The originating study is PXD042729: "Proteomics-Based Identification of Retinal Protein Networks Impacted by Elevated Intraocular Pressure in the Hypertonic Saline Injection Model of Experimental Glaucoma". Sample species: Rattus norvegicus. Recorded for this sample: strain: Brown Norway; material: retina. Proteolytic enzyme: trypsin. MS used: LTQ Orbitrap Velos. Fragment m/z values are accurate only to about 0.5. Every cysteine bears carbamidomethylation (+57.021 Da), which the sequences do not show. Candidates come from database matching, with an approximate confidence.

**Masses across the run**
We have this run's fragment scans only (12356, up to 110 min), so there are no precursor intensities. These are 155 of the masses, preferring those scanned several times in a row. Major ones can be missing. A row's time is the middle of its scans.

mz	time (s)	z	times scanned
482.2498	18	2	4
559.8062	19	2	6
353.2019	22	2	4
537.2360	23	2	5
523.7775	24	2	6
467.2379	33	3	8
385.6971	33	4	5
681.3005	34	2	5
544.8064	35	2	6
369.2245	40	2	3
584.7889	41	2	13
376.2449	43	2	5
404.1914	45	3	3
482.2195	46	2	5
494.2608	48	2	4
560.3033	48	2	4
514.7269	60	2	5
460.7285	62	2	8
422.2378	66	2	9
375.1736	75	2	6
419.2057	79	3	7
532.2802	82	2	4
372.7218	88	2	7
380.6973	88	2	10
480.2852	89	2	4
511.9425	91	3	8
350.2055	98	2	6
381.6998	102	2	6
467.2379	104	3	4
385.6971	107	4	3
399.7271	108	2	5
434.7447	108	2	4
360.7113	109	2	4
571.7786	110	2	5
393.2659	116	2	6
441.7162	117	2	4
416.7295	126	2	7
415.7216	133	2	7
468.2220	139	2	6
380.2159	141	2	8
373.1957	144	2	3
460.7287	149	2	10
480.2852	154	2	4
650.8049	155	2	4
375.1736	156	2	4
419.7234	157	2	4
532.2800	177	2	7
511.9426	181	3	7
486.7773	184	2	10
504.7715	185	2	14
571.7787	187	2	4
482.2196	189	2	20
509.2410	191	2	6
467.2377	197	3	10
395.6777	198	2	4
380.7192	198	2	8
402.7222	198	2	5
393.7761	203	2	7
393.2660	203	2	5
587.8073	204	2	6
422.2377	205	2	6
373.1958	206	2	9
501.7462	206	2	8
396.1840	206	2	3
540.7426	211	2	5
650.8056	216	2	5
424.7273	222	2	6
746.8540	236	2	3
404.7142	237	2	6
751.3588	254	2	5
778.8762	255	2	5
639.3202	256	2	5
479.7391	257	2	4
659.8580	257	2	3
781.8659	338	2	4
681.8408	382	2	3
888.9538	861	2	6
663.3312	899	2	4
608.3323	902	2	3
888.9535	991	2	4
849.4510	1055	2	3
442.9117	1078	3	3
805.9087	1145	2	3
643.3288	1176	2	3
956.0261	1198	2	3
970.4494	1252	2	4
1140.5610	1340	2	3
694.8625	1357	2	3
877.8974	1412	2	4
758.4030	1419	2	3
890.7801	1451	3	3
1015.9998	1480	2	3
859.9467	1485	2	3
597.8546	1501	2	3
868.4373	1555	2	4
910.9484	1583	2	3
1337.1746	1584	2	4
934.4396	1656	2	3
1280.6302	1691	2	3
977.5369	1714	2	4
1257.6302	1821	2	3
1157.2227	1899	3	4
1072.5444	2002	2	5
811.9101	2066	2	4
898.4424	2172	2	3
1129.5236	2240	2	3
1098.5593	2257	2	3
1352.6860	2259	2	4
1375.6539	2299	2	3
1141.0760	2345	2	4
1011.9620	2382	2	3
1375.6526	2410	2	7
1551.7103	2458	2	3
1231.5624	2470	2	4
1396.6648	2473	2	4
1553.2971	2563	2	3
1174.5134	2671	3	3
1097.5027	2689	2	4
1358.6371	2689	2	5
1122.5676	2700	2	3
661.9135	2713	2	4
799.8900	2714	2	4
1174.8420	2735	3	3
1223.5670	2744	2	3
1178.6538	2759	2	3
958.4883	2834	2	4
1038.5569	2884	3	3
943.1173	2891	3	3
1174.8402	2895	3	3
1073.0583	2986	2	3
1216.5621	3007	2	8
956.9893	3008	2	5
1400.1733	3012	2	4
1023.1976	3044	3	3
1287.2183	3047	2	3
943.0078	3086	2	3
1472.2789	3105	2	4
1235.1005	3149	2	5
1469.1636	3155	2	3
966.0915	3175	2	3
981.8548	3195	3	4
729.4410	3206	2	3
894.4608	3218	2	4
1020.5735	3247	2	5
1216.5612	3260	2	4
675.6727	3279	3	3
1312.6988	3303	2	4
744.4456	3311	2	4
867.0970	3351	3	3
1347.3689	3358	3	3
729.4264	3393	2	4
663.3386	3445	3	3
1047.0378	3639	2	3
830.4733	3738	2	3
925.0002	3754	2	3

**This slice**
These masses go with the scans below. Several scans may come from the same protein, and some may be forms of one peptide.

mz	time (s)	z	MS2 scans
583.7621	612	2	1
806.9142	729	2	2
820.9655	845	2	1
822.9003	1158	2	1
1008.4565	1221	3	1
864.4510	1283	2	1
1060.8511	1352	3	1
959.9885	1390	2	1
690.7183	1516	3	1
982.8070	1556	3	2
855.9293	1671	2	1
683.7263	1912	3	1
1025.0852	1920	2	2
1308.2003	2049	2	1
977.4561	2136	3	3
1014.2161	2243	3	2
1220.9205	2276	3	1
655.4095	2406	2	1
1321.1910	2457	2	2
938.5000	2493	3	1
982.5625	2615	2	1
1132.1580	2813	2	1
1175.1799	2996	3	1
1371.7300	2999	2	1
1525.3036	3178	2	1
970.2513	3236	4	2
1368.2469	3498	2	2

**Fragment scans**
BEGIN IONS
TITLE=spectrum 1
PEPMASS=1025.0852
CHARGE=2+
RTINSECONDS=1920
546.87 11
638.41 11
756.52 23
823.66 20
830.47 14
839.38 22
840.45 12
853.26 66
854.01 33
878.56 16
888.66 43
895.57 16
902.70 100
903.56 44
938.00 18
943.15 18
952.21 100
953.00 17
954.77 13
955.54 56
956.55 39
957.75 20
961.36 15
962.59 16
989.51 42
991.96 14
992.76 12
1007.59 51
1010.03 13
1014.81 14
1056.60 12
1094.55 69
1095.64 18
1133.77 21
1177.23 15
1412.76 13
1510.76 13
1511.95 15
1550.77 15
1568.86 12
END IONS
What each peak is: y11 at 1094.55 | b9 at 955.54 | b15 at 1510.76 | b17^2+ +GH at 853.26 | b18^2+ +V at 902.70 | b19^2+ +V at 952.21 | y9-H2O at 962.59 | b8-NH3 at 823.66 | b16-NH3 at 1550.77 | y6 or b6-H2O at 638.41 | b9 M+1 at 956.55 | y11 M+1 at 1095.64
Candidate: RFGVPVIADGGIQTVGHVVK, 90%
Protein: Inosine-5'-monophosphate dehydrogenase 1 (Impdh1, D3ZLZ7)

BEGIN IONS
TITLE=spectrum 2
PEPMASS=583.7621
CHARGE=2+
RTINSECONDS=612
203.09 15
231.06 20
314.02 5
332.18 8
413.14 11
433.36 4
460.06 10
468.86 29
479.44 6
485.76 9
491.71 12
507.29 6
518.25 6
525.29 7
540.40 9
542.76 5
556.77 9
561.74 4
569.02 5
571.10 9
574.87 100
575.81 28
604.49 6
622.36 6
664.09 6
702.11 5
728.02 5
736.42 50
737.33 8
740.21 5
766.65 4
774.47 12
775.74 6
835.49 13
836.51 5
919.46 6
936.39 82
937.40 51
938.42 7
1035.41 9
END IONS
What each peak is: y4 at 507.29 | y5 +D at 622.36 | y6 +N at 736.42 | y7 +V at 835.49 | y8 +T at 936.39 | y8^2+ at 468.86 | y9 +V at 1035.41 | y9^2+ at 518.25 | b2 +MV at 231.06 | b3 +T at 332.18 | y8-NH3 at 919.46 | b3-H2O at 314.02 | b4-H2O at 413.14 | a2 at 203.09 | precursor-H2O^2+ at 574.87 | y6 M+1 at 737.33 | y7 M+1 at 836.51 | y8 M+1 at 937.40
Candidate: MVTVNDCEAK, 99%
Protein: Sodium- and chloride-dependent GABA transporter 3 (Slc6a11, P31647)

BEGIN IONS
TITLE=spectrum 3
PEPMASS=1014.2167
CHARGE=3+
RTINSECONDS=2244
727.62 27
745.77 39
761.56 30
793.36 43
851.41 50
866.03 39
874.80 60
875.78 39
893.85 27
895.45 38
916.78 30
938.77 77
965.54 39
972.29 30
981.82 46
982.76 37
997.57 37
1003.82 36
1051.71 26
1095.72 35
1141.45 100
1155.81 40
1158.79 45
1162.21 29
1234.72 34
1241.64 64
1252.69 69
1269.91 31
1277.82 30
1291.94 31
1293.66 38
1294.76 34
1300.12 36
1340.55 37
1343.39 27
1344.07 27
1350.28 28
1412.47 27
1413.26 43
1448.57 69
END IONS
What each peak is: y12 at 1252.69 | y17^2+ at 874.80 | y22^2+ at 1141.45 | y24^2+ +EQ at 1269.91 | y25^2+ +F at 1343.39 | y26^3+ +K at 938.77 | b11 at 1293.66 | b15^2+ at 851.41 | b16^2+ +S at 895.45 | b23^2+ at 1241.64 | b26^2+ +VLE at 1412.47 | y10-NH3 at 1051.71 | b21^2+ or y11 at 1155.81 | b11 M+1 at 1294.76
Candidate: VKKFEQGFITDPVVLSPSHTVGDVLEAK, 90%
Protein: Inosine-5'-monophosphate dehydrogenase 1 (Impdh1, D3ZLZ7)

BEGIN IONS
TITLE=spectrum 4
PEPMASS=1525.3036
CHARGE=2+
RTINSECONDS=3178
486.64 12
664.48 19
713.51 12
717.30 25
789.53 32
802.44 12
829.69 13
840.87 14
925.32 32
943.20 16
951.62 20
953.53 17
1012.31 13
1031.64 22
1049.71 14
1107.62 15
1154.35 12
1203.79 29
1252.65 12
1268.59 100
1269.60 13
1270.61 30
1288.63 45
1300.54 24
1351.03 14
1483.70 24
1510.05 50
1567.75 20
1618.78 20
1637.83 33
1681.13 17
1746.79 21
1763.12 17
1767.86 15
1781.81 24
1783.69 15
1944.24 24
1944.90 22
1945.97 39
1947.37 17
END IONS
What each peak is: y12 at 1268.59 | y19 at 1944.24 | y28^2+ at 1351.03 | b11 at 1049.71 | b13 +GP at 1203.79 | b14 +P at 1300.54 | b17 +PGL at 1567.75 | b19 +LT at 1781.81 | y15-H2O^2+ at 789.53 | b11-H2O at 1031.64 | y12 M+1 at 1269.60
Candidate: NFSGAASTSLLGPPPGLLTPPVATDLSQNAR, 90%
Protein: Cell cycle and apoptosis regulator 2 (Ccar2, F1LM55)

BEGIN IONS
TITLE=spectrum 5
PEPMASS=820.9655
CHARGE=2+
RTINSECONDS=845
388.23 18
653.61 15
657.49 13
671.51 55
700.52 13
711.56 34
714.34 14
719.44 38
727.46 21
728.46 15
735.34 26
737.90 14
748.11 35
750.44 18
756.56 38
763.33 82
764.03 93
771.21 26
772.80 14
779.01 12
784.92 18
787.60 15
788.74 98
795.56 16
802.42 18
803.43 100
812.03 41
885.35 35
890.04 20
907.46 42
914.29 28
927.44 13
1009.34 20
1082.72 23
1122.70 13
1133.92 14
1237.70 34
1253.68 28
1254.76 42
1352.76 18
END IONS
What each peak is: y7 at 727.46 | y9 +VT at 927.44 | y12 +PTK at 1253.68 | y14^2+ +KS at 735.34 | y15^2+ +G at 763.33 | b4 at 388.23 | b7 +PTK at 714.34 | b9 +VT at 914.29 | b12 +PLL at 1237.70 | b14^2+ +AE at 719.44 | b15^2+ +G at 748.11 | b8-H2O at 795.56 | precursor-H2O^2+ at 812.03
Candidate: DGKSPTKVTPLLAEGK, 99%
Protein: Erythrocyte membrane protein band 4.1-like 2 (Epb41l2, A0A0G2K162)

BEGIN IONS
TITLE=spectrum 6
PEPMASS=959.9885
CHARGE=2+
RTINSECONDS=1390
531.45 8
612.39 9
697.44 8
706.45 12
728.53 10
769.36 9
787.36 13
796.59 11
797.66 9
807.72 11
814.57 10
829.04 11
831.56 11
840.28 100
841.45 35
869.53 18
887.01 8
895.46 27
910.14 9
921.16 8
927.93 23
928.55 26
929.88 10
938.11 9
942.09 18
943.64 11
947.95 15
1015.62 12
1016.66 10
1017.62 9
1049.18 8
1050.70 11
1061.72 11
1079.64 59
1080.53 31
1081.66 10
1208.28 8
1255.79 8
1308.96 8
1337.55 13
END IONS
What each peak is: y7 at 697.44 | y9 +TA at 869.53 | y11 +PI at 1079.64 | b8 at 840.28 | b10 +PI at 1050.70 | b18^2+ at 887.01 | b8 M+1 at 841.45 | y11 M+1 at 1080.53
Candidate: IQHGFSGIPITATGTM[Oxidation]GSK, 90%
Protein: Inosine-5'-monophosphate dehydrogenase 1 (Impdh1, D3ZLZ7)

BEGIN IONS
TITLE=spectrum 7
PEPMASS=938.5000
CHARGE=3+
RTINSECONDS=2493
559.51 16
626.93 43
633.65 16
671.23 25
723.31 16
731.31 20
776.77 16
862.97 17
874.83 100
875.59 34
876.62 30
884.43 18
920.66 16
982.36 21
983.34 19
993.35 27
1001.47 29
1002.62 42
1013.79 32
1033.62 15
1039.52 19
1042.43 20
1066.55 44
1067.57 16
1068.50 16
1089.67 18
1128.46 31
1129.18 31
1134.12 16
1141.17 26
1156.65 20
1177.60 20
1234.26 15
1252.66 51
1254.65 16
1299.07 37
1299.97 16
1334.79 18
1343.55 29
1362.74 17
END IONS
Relative to scan 3, the neutral mass is about 227.15 Da lighter. Shared peaks include that scan's y12, y17^2+ and y22^2+. Shifted by that mass, divided by the ion's charge: that scan's b11 to 1066.55 (b9 here), b23^2+ to 1128.46 (b21^2+ here), b26^2+ to 1299.07 (b24^2+ here).
What each peak is: y5 at 559.51 | y7 +GD at 731.31 | y12 at 1252.66 | y12^2+ at 626.93 | y15^2+ +VLS at 776.77 | y17^2+ +PV at 874.83 | y19^2+ +TD at 982.36 | y20^2+ +I at 1039.52 | y22^2+ +GF at 1141.17 | b9 at 1066.55 | b19^2+ at 1042.43 | b21^2+ +GD at 1128.46 | b22^2+ +V at 1177.60 | b23^2+ +L at 1234.26 | b24^2+ +E at 1299.07 | y25^2+ or b12-H2O at 1343.55 | b9 M+1 at 1067.57
Candidate: KFEQGFITDPVVLSPSHTVGDVLEAK, 99%
Protein: Inosine-5'-monophosphate dehydrogenase 1 (Impdh1, D3ZLZ7)

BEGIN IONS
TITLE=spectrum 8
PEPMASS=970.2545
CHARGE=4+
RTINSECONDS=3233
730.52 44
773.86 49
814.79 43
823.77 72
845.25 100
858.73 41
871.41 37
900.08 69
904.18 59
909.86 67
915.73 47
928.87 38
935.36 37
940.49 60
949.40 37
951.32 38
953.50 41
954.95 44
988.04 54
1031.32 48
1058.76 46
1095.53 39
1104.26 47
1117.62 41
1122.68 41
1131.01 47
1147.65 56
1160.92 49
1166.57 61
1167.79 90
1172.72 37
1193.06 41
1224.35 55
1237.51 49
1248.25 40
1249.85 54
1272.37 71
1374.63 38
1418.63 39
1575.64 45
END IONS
What each peak is: y7 at 730.52 | y13 at 1418.63 | y29^3+ at 1058.76 | b20^2+ at 1095.53 | b21^2+ +A at 1131.01 | b14^2+ or y14^2+ at 773.86 | y8 or y16^2+ at 845.25 | b19^2+ or y19^2+ at 1031.32 | y22^2+ or b22^2+ at 1166.57
Candidate: GAMSTEQIKKTEEIVNGMIEAAKPVYTLDCPLAAAK, 90%
Protein: Alanine--tRNA ligase, cytoplasmic (Aars1, P50475)

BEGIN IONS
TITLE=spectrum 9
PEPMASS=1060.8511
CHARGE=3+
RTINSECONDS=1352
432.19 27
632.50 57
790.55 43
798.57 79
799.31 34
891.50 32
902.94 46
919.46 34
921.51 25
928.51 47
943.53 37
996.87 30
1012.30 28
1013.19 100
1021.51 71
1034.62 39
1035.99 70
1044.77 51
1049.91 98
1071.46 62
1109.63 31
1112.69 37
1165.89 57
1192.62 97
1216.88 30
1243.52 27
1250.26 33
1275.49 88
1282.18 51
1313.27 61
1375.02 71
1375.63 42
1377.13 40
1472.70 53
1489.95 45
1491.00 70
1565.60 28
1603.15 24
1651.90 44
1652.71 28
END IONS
What each peak is: y3 +QER at 432.19 | y7 at 798.57 | y22^2+ at 1035.99 | b9 at 943.53 | b17^2+ at 790.55 | b30^2+ at 1375.02 | y23^2+ or b23^2+ at 1071.46
Candidate: LAKVEGEESPAGPAAATASSNSDAGNPVAVQER, 60%
Protein: protein-serine/threonine phosphatase (Ppm1b, A0A0G2K7Q5), if the peptide is right

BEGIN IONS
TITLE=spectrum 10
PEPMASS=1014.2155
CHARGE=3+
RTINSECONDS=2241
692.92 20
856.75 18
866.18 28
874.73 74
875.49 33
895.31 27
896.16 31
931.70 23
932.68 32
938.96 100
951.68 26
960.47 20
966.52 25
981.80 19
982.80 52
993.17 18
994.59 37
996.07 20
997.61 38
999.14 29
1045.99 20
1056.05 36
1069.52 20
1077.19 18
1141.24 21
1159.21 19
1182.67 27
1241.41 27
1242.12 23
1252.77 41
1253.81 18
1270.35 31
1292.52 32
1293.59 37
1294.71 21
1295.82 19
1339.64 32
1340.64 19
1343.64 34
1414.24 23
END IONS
Same precursor as scan 3 and at about the same time. Shared peaks include scan 3's b11, b16^2+, b23^2+, y12, y17^2+, y22^2+, y25^2+ and y26^3+.
What each peak is: y9 at 931.70 | y12 +PSH at 1252.77 | y13 +S at 1339.64 | y17^2+ at 874.73 | y19^2+ +TD at 982.80 | y22^2+ +GFI at 1141.24 | y25^2+ +FEQ at 1343.64 | y25^3+ at 896.16 | y26^3+ +K at 938.96 | b11 at 1293.59 | b16^2+ at 895.31 | b19^2+ +PSH at 1056.05 | b23^2+ at 1242.12 | y12 M+1 at 1253.81 | b11 M+1 at 1294.71 | y13 M+1 at 1340.64
Candidate: VKKFEQGFITDPVVLSPSHTVGDVLEAK, 90%
Protein: Inosine-5'-monophosphate dehydrogenase 1 (Impdh1, D3ZLZ7)

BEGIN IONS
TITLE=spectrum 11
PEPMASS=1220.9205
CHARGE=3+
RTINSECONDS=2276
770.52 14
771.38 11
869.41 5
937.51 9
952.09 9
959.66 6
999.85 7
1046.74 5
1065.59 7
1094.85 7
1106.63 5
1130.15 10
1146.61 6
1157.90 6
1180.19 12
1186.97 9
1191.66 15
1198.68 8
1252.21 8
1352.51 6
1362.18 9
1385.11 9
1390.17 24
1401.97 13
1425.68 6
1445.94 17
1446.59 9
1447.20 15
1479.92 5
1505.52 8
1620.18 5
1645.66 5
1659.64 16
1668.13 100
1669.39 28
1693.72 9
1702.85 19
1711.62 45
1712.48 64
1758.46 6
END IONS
What each peak is: y7 at 770.52 | y8 +V at 869.41 | y20^2+ at 1130.15 | y25^2+ at 1425.68 | y30^2+ at 1668.13 | y31^2+ +S at 1711.62 | b23^2+ at 1252.21 | b26^2+ +CQV at 1445.94
Candidate: THSPQTSAMLFTVDNEAGKITCLCQVPQNAANR picked at isotope +1, 45% or THSPQTSAMLFTVDN[Deamidated]EAGKITCLCQVPQNAANR, 5%
Protein: Alanine--tRNA ligase, cytoplasmic (Aars1, P50475), if the peptide is right

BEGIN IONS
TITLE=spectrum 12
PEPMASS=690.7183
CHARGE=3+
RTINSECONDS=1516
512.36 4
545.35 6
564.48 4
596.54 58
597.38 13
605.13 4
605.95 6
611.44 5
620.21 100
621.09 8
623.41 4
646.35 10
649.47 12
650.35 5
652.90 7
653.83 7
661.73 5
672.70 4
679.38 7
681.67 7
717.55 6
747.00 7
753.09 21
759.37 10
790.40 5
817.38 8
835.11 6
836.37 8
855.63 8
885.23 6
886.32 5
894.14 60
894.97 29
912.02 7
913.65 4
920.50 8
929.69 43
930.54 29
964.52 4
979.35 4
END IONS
What each peak is: y6 at 649.47 | y9 +ESV at 964.52 | y12^2+ +AAD at 611.44 | y15^2+ +GIL at 753.09 | y18^2+ +PGK at 894.14 | y18^3+ at 596.54 | y19^2+ +A at 929.69 | y19^3+ at 620.21 | b7 at 623.41 | y6 M+1 at 650.35
Candidate: IVAPGKGILAADESVGSMAKR, 99%
Protein: Fructose-bisphosphate aldolase C (Aldoc, P09117)

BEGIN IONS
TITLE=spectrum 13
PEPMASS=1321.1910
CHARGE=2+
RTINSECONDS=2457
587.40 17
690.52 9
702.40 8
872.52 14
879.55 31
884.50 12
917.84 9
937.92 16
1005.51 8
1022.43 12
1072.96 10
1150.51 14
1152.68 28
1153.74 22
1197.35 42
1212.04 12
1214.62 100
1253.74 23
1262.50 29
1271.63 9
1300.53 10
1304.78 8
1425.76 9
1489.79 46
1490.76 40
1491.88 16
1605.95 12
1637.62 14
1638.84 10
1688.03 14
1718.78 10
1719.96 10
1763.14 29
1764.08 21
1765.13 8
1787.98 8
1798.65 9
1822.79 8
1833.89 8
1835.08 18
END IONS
What each peak is: y5 at 587.40 | y6 +D at 702.40 | y8 +GL at 872.52 | y14 at 1489.79 | y18 at 1833.89 | y24^2+ at 1214.62 | y25^2+ +D at 1271.63 | b9 at 879.55 | b12 +GTD at 1152.68 | b12 M+1 at 1153.74 | y14 M+1 at 1490.76
Candidate: VDKGVVPLAGTDGETTTQGLDGLLER, 90%
Protein: Fructose-bisphosphate aldolase C (Aldoc, P09117)

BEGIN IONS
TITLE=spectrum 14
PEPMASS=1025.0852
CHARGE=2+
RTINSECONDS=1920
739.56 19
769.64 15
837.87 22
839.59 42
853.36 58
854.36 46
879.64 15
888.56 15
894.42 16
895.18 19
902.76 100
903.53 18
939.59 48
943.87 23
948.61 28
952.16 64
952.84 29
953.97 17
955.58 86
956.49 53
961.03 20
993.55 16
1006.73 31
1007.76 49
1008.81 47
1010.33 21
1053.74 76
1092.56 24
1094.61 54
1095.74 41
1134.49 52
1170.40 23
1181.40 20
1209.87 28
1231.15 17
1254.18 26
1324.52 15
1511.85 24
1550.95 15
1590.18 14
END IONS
The same precursor as scan 1 and at about the same time. Recurring here: scan 1's b9, b18^2+, b19^2+ and y11.
What each peak is: y7 at 739.56 | y11 at 1094.61 | y12 +D at 1209.87 | y16 at 1590.18 | b7 at 769.64 | b9 +AD at 955.58 | b18^2+ at 902.76 | b19^2+ +V at 952.16 | b16-NH3 at 1550.95 | b9 M+1 at 956.49 | y11 M+1 at 1095.74
Candidate: RFGVPVIADGGIQTVGHVVK, 90%
Protein: Inosine-5'-monophosphate dehydrogenase 1 (Impdh1, D3ZLZ7)

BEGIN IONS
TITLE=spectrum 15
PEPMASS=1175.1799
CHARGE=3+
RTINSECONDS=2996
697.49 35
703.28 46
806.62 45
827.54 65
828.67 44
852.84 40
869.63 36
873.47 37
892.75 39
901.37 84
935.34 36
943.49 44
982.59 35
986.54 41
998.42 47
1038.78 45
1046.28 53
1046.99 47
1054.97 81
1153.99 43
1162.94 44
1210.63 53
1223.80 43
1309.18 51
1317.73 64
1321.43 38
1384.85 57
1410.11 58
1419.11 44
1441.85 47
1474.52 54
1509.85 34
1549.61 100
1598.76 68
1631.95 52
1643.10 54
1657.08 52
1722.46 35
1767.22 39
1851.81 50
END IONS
What each peak is: no assignments
Candidate: no confident match

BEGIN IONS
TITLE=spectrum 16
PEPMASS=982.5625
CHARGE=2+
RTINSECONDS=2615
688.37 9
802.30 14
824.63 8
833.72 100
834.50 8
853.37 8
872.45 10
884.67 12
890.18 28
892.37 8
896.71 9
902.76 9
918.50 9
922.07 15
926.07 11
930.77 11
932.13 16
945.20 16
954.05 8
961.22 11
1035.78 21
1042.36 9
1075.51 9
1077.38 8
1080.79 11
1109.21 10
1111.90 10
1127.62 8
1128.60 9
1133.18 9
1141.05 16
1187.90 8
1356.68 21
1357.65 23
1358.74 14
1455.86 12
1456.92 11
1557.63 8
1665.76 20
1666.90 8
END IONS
What each peak is: y8 at 884.67 | y10 +QD at 1127.62 | y12 +ND at 1356.68 | y13 +V at 1455.86 | y15 +PI at 1665.76 | y15^2+ at 833.72 | y16^2+ +L at 890.18 | y17^2+ +K at 954.05 | b10 at 1080.79 | y13 M+1 at 1456.92 | y15 M+1 at 1666.90
Candidate: GKLPIVNDQDELVAIIAR, 90%
Protein: Inosine-5'-monophosphate dehydrogenase 1 (Impdh1, D3ZLZ7)

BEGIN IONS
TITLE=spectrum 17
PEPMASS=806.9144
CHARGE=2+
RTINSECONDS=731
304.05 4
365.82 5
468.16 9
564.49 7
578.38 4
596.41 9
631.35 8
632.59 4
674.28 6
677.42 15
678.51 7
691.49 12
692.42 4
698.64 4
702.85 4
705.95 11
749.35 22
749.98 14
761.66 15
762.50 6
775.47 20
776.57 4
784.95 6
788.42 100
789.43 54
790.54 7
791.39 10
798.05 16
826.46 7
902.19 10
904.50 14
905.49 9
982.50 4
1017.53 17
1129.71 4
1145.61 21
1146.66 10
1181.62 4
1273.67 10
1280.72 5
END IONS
What each peak is: y7 at 631.35 | y8 +C at 791.39 | y9 +L at 904.50 | y10 +L at 1017.53 | y11 +Q at 1145.61 | y12 +K at 1273.67 | y13^2+ +H at 705.95 | y14^2+ +S at 749.35 | b4 at 468.16 | b5 +Q at 596.41 | b8 +LLC at 982.50 | b11 +GAA at 1181.62 | b12 +V at 1280.72 | y11-H2O^2+ at 564.49 | b5-H2O at 578.38 | b6-H2O at 691.49 | precursor-H2O^2+ at 798.05 | y9 M+1 at 905.49 | y11 M+1 at 1146.66
Candidate: DSHKQLLCGAAVGTR, 99%
Protein: Inosine-5'-monophosphate dehydrogenase 1 (Impdh1, D3ZLZ7)

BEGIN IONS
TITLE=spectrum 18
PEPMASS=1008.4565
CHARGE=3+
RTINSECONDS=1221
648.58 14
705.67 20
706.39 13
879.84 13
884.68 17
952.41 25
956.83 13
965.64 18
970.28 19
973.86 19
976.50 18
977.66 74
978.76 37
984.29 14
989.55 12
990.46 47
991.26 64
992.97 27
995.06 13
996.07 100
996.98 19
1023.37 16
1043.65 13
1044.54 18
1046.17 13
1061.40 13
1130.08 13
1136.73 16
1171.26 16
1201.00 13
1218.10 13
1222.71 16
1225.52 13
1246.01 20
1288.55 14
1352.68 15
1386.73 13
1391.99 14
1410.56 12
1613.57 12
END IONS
What each peak is: y11 at 1225.52 | y17^2+ at 884.68 | y19^2+ +PD at 990.46 | b10 at 1043.65 | b16 at 1613.57 | b23^2+ at 1171.26
Candidate: IQVSSEKEAAPDTGAEPSPEDSDPTYSSK picked at isotope +1, 35% or IQ[Deamidated]VSSEKEAAPDTGAEPSPEDSDPTYSSK, 10%
Protein: Cell cycle and apoptosis regulator 2 (Ccar2, F1LM55), if the peptide is right

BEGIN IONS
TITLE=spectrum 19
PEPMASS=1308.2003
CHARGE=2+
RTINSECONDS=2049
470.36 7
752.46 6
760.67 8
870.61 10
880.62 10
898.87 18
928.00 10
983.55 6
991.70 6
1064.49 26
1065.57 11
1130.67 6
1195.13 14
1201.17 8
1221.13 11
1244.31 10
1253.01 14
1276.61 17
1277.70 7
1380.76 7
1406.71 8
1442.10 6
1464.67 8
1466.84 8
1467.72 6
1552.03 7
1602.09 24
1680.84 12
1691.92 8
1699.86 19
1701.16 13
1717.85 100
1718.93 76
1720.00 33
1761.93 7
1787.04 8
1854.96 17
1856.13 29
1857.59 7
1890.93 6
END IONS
What each peak is: y10 at 1064.49 | y12 +LV at 1276.61 | y16 at 1717.85 | y17 +H at 1854.96 | y17^2+ at 928.00 | y23^2+ at 1244.31 | b14 at 1552.03 | b23^2+ at 1221.13 | y16-H2O at 1699.86 | b8-H2O at 880.62 | b15-H2O at 1680.84 | a8 at 870.61 | y12 M+1 at 1277.70 | y16 M+1 at 1718.93
Candidate: KVTSVVFHPSQELVFSASPDATIR, 90%
Protein: Pre-mRNA-processing factor 19 (Prpf19, Q9JMJ4)

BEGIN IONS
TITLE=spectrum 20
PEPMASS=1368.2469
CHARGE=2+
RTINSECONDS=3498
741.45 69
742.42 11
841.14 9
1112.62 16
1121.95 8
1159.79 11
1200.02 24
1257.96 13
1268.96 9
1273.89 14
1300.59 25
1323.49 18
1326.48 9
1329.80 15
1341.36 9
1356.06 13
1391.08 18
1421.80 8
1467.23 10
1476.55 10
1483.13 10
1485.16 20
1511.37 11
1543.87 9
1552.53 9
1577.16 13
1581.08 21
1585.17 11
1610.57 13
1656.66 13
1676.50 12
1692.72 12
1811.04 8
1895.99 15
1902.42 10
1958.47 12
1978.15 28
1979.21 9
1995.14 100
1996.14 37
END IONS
What each peak is: y8 at 741.45 | y18 at 1811.04 | b12 at 1323.49 | b17 at 1895.99 | b18 +V at 1995.14 | b18-NH3 at 1978.15 | y8 M+1 at 742.42 | b18-NH3 M+1 at 1979.21 | b18 M+1 at 1996.14
Candidate: ITKLDQILLNGNNITMLVPGGEGPEV, 60%
Protein: U6 snRNA-associated Sm-like protein LSm5 (Lsm5, D3ZBJ0), if the peptide is right

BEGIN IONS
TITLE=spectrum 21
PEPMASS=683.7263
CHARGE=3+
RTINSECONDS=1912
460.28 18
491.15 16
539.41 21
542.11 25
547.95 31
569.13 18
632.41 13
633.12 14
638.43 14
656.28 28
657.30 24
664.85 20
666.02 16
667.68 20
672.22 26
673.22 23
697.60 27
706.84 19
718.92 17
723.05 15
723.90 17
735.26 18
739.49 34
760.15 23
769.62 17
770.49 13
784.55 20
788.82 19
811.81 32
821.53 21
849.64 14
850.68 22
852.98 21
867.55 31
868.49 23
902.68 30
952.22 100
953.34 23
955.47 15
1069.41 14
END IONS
Same neutral mass as scan 1, at another charge and at about the same time. The peaks in common include scan 1's b9, b17^2+, b18^2+ and b19^2+.
What each peak is: y5 at 539.41 | y6 +V at 638.43 | y7 +T at 739.49 | y8 +Q at 867.55 | y11^2+ +GGI at 547.95 | b4 at 460.28 | b7 +PVI at 769.62 | b9 +AD at 955.47 | b14^2+ at 706.84 | b16^2+ +VG at 784.55 | b17^2+ +H at 852.98 | b18^2+ +V at 902.68 | b19^2+ +V at 952.22 | b6 or b13^2+ at 656.28 | y14^2+ or b14-H2O^2+ at 697.60
Candidate: RFGVPVIADGGIQTVGHVVK, 99%
Protein: Inosine-5'-monophosphate dehydrogenase 1 (Impdh1, D3ZLZ7)

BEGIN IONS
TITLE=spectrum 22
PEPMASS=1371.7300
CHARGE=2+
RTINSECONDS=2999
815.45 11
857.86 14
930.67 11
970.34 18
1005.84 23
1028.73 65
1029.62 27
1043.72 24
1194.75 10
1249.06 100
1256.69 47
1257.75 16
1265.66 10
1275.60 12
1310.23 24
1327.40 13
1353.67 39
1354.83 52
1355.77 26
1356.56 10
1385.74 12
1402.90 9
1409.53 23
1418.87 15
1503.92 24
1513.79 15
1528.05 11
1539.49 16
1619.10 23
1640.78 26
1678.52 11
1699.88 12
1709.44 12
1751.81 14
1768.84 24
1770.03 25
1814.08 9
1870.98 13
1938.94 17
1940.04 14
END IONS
What each peak is: y9 at 930.67 | y10 +I at 1043.72 | y15 at 1640.78 | y16 +Q at 1768.84 | y18 +GI at 1938.94 | y23^2+ at 1249.06 | b15 at 1699.88 | y16-NH3 at 1751.81 | y16 M+1 at 1770.03 | y18 M+1 at 1940.04
Candidate: FVPYLIAGIQHGCQDIGAQSLSVLR, 90%
Protein: Inosine-5'-monophosphate dehydrogenase 1 (Impdh1, D3ZLZ7)

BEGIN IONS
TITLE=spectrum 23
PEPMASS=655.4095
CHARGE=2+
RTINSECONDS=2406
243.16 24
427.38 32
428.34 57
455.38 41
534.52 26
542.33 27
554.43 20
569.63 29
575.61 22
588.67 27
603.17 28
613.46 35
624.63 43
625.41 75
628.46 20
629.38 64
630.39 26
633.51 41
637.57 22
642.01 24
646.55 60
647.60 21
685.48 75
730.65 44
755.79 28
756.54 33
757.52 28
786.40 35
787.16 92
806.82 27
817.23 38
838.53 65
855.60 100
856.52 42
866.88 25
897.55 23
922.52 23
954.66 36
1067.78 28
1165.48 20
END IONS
What each peak is: y7 at 685.48 | y8 +A at 756.54 | y9 +V at 855.60 | y9^2+ at 428.34 | y10 +V at 954.66 | y11 +L at 1067.78 | y11^2+ at 534.52 | b2 +IE at 243.16 | b4 +LV at 455.38 | b5 +V at 554.43 | b6 +A at 625.41 | a4 at 427.38 | precursor-H2O^2+ at 646.55 | y9 M+1 at 856.52
Candidate: IELVVAPAGVTLK, 99%
Protein: Inosine-5'-monophosphate dehydrogenase 1 (Impdh1, D3ZLZ7)

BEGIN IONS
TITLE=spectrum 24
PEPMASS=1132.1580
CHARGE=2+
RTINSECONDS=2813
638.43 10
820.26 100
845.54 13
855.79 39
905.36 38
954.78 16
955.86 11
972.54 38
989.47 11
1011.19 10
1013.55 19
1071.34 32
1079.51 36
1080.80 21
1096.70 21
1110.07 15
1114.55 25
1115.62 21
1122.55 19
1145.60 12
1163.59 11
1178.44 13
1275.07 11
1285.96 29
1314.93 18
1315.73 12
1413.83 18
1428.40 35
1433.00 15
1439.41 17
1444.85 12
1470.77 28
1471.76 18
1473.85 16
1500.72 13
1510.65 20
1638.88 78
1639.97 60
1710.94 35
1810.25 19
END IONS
Against scan 23, this peptide measures about 953.50 Da heavier. Moved by the same mass, divided by the ion's charge: that scan's y7 to 1638.88 (y15 here), y9^2+ to 905.36 (y17^2+ here), y11^2+ to 1011.19 (y19^2+ here).
What each peak is: y8 at 972.54 | y11 +TLK at 1314.93 | y12 +V at 1413.83 | y13 +G at 1470.77 | y15 +PA at 1638.88 | y15^2+ at 820.26 | y16^2+ +A at 855.79 | y17^2+ +V at 905.36 | y18^2+ +V at 954.78 | y19^2+ +L at 1011.19 | b12 at 1163.59 | b12-H2O at 1145.60 | b15-H2O at 1473.85 | y11 M+1 at 1315.73 | y13 M+1 at 1471.76 | y15 M+1 at 1639.97
Candidate: IELVVAPAGVTLKEANEILQR, 99%
Protein: Inosine-5'-monophosphate dehydrogenase 1 (Impdh1, D3ZLZ7)

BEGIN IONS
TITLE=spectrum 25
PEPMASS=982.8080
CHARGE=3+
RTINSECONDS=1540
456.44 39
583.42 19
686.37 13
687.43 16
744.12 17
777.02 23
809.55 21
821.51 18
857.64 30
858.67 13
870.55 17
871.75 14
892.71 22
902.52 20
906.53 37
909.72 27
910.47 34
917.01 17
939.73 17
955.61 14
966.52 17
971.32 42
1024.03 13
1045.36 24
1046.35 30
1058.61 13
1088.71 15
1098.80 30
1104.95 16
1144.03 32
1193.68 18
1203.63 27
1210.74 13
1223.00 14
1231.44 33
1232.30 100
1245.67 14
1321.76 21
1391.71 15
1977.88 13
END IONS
What each peak is: y15^2+ at 744.12 | y16^2+ +M at 809.55 | y24^2+ at 1231.44 | y24^3+ at 821.51 | y14^2+ or y7-NH3 at 686.37 | y9 or b9 at 857.64 | y20^2+ or b20^2+ at 1045.36
Candidate: AEVGKGESVITEEMN[Deamidated]GKELSPGSGPGETR, 35%
Protein: Erythrocyte membrane protein band 4.1-like 2 (Epb41l2, A0A0G2K162), if the peptide is right

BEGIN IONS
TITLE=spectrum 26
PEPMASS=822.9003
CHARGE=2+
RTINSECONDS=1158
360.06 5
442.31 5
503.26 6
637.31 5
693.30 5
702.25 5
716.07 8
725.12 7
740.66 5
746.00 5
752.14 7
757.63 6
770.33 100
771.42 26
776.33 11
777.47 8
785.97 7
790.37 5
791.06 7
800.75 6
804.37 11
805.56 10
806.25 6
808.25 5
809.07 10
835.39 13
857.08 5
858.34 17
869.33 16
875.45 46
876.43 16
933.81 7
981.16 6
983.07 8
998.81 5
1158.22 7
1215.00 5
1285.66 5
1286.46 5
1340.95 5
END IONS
What each peak is: y3 +ANR at 360.06 | y7 at 770.33 | y8 +V at 869.33 | y12^2+ at 716.07 | b6 at 776.33 | b7 +V at 875.45 | b11 at 1285.66 | b7-NH3 at 858.34 | y7 M+1 at 771.42 | b7 M+1 at 876.43
Candidate: ITCLCQVPQNAANR, 90%
Protein: Alanine--tRNA ligase, cytoplasmic (Aars1, P50475)

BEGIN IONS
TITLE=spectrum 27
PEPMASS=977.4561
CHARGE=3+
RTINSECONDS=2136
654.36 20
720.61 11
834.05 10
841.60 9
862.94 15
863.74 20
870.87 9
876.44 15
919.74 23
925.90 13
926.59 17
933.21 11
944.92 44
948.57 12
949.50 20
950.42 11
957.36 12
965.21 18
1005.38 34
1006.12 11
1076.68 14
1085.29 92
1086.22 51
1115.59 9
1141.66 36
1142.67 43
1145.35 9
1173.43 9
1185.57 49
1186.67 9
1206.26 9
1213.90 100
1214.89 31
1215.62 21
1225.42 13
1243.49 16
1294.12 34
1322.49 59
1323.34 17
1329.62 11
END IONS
What each peak is: y10 at 1076.68 | y12^2+ +AC at 654.36 | y15^2+ +EVM at 834.05 | y17^2+ +TQ at 948.57 | y18^2+ +I at 1005.38 | y19^2+ +C at 1085.29 | y20^2+ +I at 1141.66 | y21^2+ +S at 1185.57 | y22^2+ +G at 1213.90 | y23^3+ +C at 862.94 | y24^2+ +G at 1322.49
Candidate: VGMGCGSICITQEVMACGRPQGTAVYK, 90%
Protein: Inosine-5'-monophosphate dehydrogenase 1 (Impdh1, D3ZLZ7)

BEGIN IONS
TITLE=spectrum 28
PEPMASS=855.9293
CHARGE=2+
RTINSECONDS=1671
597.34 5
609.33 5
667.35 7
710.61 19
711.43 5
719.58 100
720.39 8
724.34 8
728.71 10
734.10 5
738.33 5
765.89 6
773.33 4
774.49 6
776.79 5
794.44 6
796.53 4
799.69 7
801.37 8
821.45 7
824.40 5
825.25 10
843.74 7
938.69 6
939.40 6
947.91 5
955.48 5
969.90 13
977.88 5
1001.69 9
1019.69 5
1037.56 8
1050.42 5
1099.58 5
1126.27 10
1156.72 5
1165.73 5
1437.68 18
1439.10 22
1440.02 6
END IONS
What each peak is: y6 at 667.35 | y7 +A at 738.33 | y10 +VAE at 1037.56 | y14 at 1437.68 | y14^2+ at 719.58 | b7 at 773.33 | y10-H2O at 1019.69 | y14-H2O^2+ at 710.61 | b9-H2O at 955.48 | b14-H2O^2+ at 724.34
Candidate: ICPSDTVAEAVANHVK, 90%
Protein: Interphotoreceptor matrix proteoglycan 2 (Impg2, P70628)

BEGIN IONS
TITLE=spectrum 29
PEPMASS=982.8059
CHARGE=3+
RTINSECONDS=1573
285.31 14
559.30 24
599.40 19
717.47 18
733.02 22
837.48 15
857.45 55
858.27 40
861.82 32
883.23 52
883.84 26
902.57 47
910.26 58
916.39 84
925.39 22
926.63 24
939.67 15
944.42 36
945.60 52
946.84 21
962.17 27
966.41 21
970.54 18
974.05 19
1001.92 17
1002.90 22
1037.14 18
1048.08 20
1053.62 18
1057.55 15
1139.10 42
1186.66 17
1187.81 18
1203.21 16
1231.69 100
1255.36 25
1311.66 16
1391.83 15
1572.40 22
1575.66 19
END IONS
What each peak is: y5 at 559.30 | y10 at 944.42 | y11 +L at 1057.55 | y12 +E at 1186.66 | y23^2+ at 1203.21 | y24^2+ +G at 1231.69 | y26^3+ +GK at 883.23 | y27^3+ +V at 916.39 | b10 at 970.54 | b15 at 1575.66 | b18^2+ +GKE at 945.60 | b19^2+ +L at 1001.92 | b11-H2O at 1053.62 | b13-H2O at 1311.66 | y9 or b9 at 857.45
Candidate: AEVGKGESVITEEMN[Deamidated]GKELSPGSGPGETR, 80%
Protein: Erythrocyte membrane protein band 4.1-like 2 (Epb41l2, A0A0G2K162), if the peptide is right

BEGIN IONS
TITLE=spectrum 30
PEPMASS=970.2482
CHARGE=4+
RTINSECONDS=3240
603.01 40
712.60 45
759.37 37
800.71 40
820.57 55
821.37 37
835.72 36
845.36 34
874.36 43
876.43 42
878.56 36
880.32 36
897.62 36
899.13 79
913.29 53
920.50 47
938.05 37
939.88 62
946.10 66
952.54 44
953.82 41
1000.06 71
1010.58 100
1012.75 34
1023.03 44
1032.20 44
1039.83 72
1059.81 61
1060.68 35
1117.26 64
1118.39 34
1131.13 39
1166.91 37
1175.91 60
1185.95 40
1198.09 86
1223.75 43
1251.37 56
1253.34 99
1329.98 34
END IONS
What each peak is: y10 at 1059.81 | y21^2+ at 1117.26 | b11 at 1175.91 | b21^2+ at 1131.13 | y7-H2O at 712.60 | y22^2+ or b22^2+ at 1166.91 | y10 M+1 at 1060.68
Candidate: GAMSTEQIKKTEEIVNGMIEAAKPVYTLDCPLAAAK, 90%
Protein: Alanine--tRNA ligase, cytoplasmic (Aars1, P50475)

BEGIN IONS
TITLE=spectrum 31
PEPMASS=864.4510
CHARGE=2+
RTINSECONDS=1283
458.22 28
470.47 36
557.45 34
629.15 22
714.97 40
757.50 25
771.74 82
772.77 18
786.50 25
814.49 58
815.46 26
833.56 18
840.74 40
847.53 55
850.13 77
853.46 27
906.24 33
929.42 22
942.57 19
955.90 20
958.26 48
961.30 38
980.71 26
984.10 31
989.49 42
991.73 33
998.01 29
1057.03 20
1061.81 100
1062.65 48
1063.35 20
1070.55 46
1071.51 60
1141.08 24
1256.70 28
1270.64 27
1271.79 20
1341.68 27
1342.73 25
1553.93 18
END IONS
What each peak is: y4 at 458.22 | y5 +V at 557.45 | y7 +SL at 757.50 | y8 +G at 814.49 | y9 +K at 942.57 | y10 +Q at 1070.55 | y12 +AD at 1256.70 | y12^2+ at 629.15 | y14^2+ +GD at 714.97 | y15^2+ +L at 771.74 | b8 at 786.50 | b13 at 1270.64 | b14 +A at 1341.68 | y8 M+1 at 815.46 | b13 M+1 at 1271.79 | b14 M+1 at 1342.73
Candidate: SVLGDADQKGSLVAPDR, 99%
Protein: Alanine--tRNA ligase, cytoplasmic (Aars1, P50475)

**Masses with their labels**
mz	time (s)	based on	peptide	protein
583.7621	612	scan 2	MVTVNDCEAK	Slc6a11
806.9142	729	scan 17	DSHKQLLCGAAVGTR	Impdh1
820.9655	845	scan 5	DGKSPTKVTPLLAEGK	Epb41l2
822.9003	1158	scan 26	ITCLCQVPQNAANR	Aars1
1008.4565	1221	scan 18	IQVSSEKEAAPDTGAEPSPEDSDPTYSSK picked at isotope +1 (only a guess)	Ccar2, if the peptide is right
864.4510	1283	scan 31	SVLGDADQKGSLVAPDR	Aars1
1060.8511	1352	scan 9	LAKVEGEESPAGPAAATASSNSDAGNPVAVQER (uncertain)	Ppm1b, if the peptide is right
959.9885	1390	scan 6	IQHGFSGIPITATGTM[Oxidation]GSK	Impdh1
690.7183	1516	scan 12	IVAPGKGILAADESVGSMAKR	Aldoc
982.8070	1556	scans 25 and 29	AEVGKGESVITEEMN[Deamidated]GKELSPGSGPGETR (uncertain)	Epb41l2, if the peptide is right
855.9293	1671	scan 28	ICPSDTVAEAVANHVK	Impg2
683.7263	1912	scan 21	RFGVPVIADGGIQTVGHVVK	Impdh1
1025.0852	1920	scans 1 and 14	RFGVPVIADGGIQTVGHVVK	Impdh1
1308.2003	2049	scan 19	KVTSVVFHPSQELVFSASPDATIR	Prpf19
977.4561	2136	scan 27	VGMGCGSICITQEVMACGRPQGTAVYK	Impdh1
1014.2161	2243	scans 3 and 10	VKKFEQGFITDPVVLSPSHTVGDVLEAK	Impdh1
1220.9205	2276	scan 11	THSPQTSAMLFTVDNEAGKITCLCQVPQNAANR picked at isotope +1 (only a guess)	Aars1, if the peptide is right
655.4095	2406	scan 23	IELVVAPAGVTLK	Impdh1
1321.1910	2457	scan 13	VDKGVVPLAGTDGETTTQGLDGLLER	Aldoc
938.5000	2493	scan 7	KFEQGFITDPVVLSPSHTVGDVLEAK	Impdh1
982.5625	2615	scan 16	GKLPIVNDQDELVAIIAR	Impdh1
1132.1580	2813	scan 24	IELVVAPAGVTLKEANEILQR	Impdh1
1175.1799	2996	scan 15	unknown	-
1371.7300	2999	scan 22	FVPYLIAGIQHGCQDIGAQSLSVLR	Impdh1
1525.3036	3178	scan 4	NFSGAASTSLLGPPPGLLTPPVATDLSQNAR	Ccar2
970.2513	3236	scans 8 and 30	GAMSTEQIKKTEEIVNGMIEAAKPVYTLDCPLAAAK	Aars1
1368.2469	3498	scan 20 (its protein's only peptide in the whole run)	ITKLDQILLNGNNITMLVPGGEGPEV (uncertain)	Lsm5, if the peptide is right (rests on one peptide)

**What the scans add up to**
- Scans 1, 3, 6, 7, 10, 14, 16, 17, 21, 22, 23, 24 and 27: 10 peptides of Inosine-5'-monophosphate dehydrogenase 1 (Impdh1, D3ZLZ7). These scans cover residues 107-153, 183-203, 207-224, 239-253, 323-349, 356-375 and 456-480 of its 514 residues.
- Scans 8, 26, 30 and 31: 3 peptides of Alanine--tRNA ligase, cytoplasmic (Aars1, P50475). These scans cover residues 617-633, 642-677 and 899-912 of its 968 residues. Scan 11 may belong here too.
- Scans 12 and 13: 2 peptides of Fructose-bisphosphate aldolase C (Aldoc, P09117). These scans cover residues 23-43 and 109-134 of its 363 residues.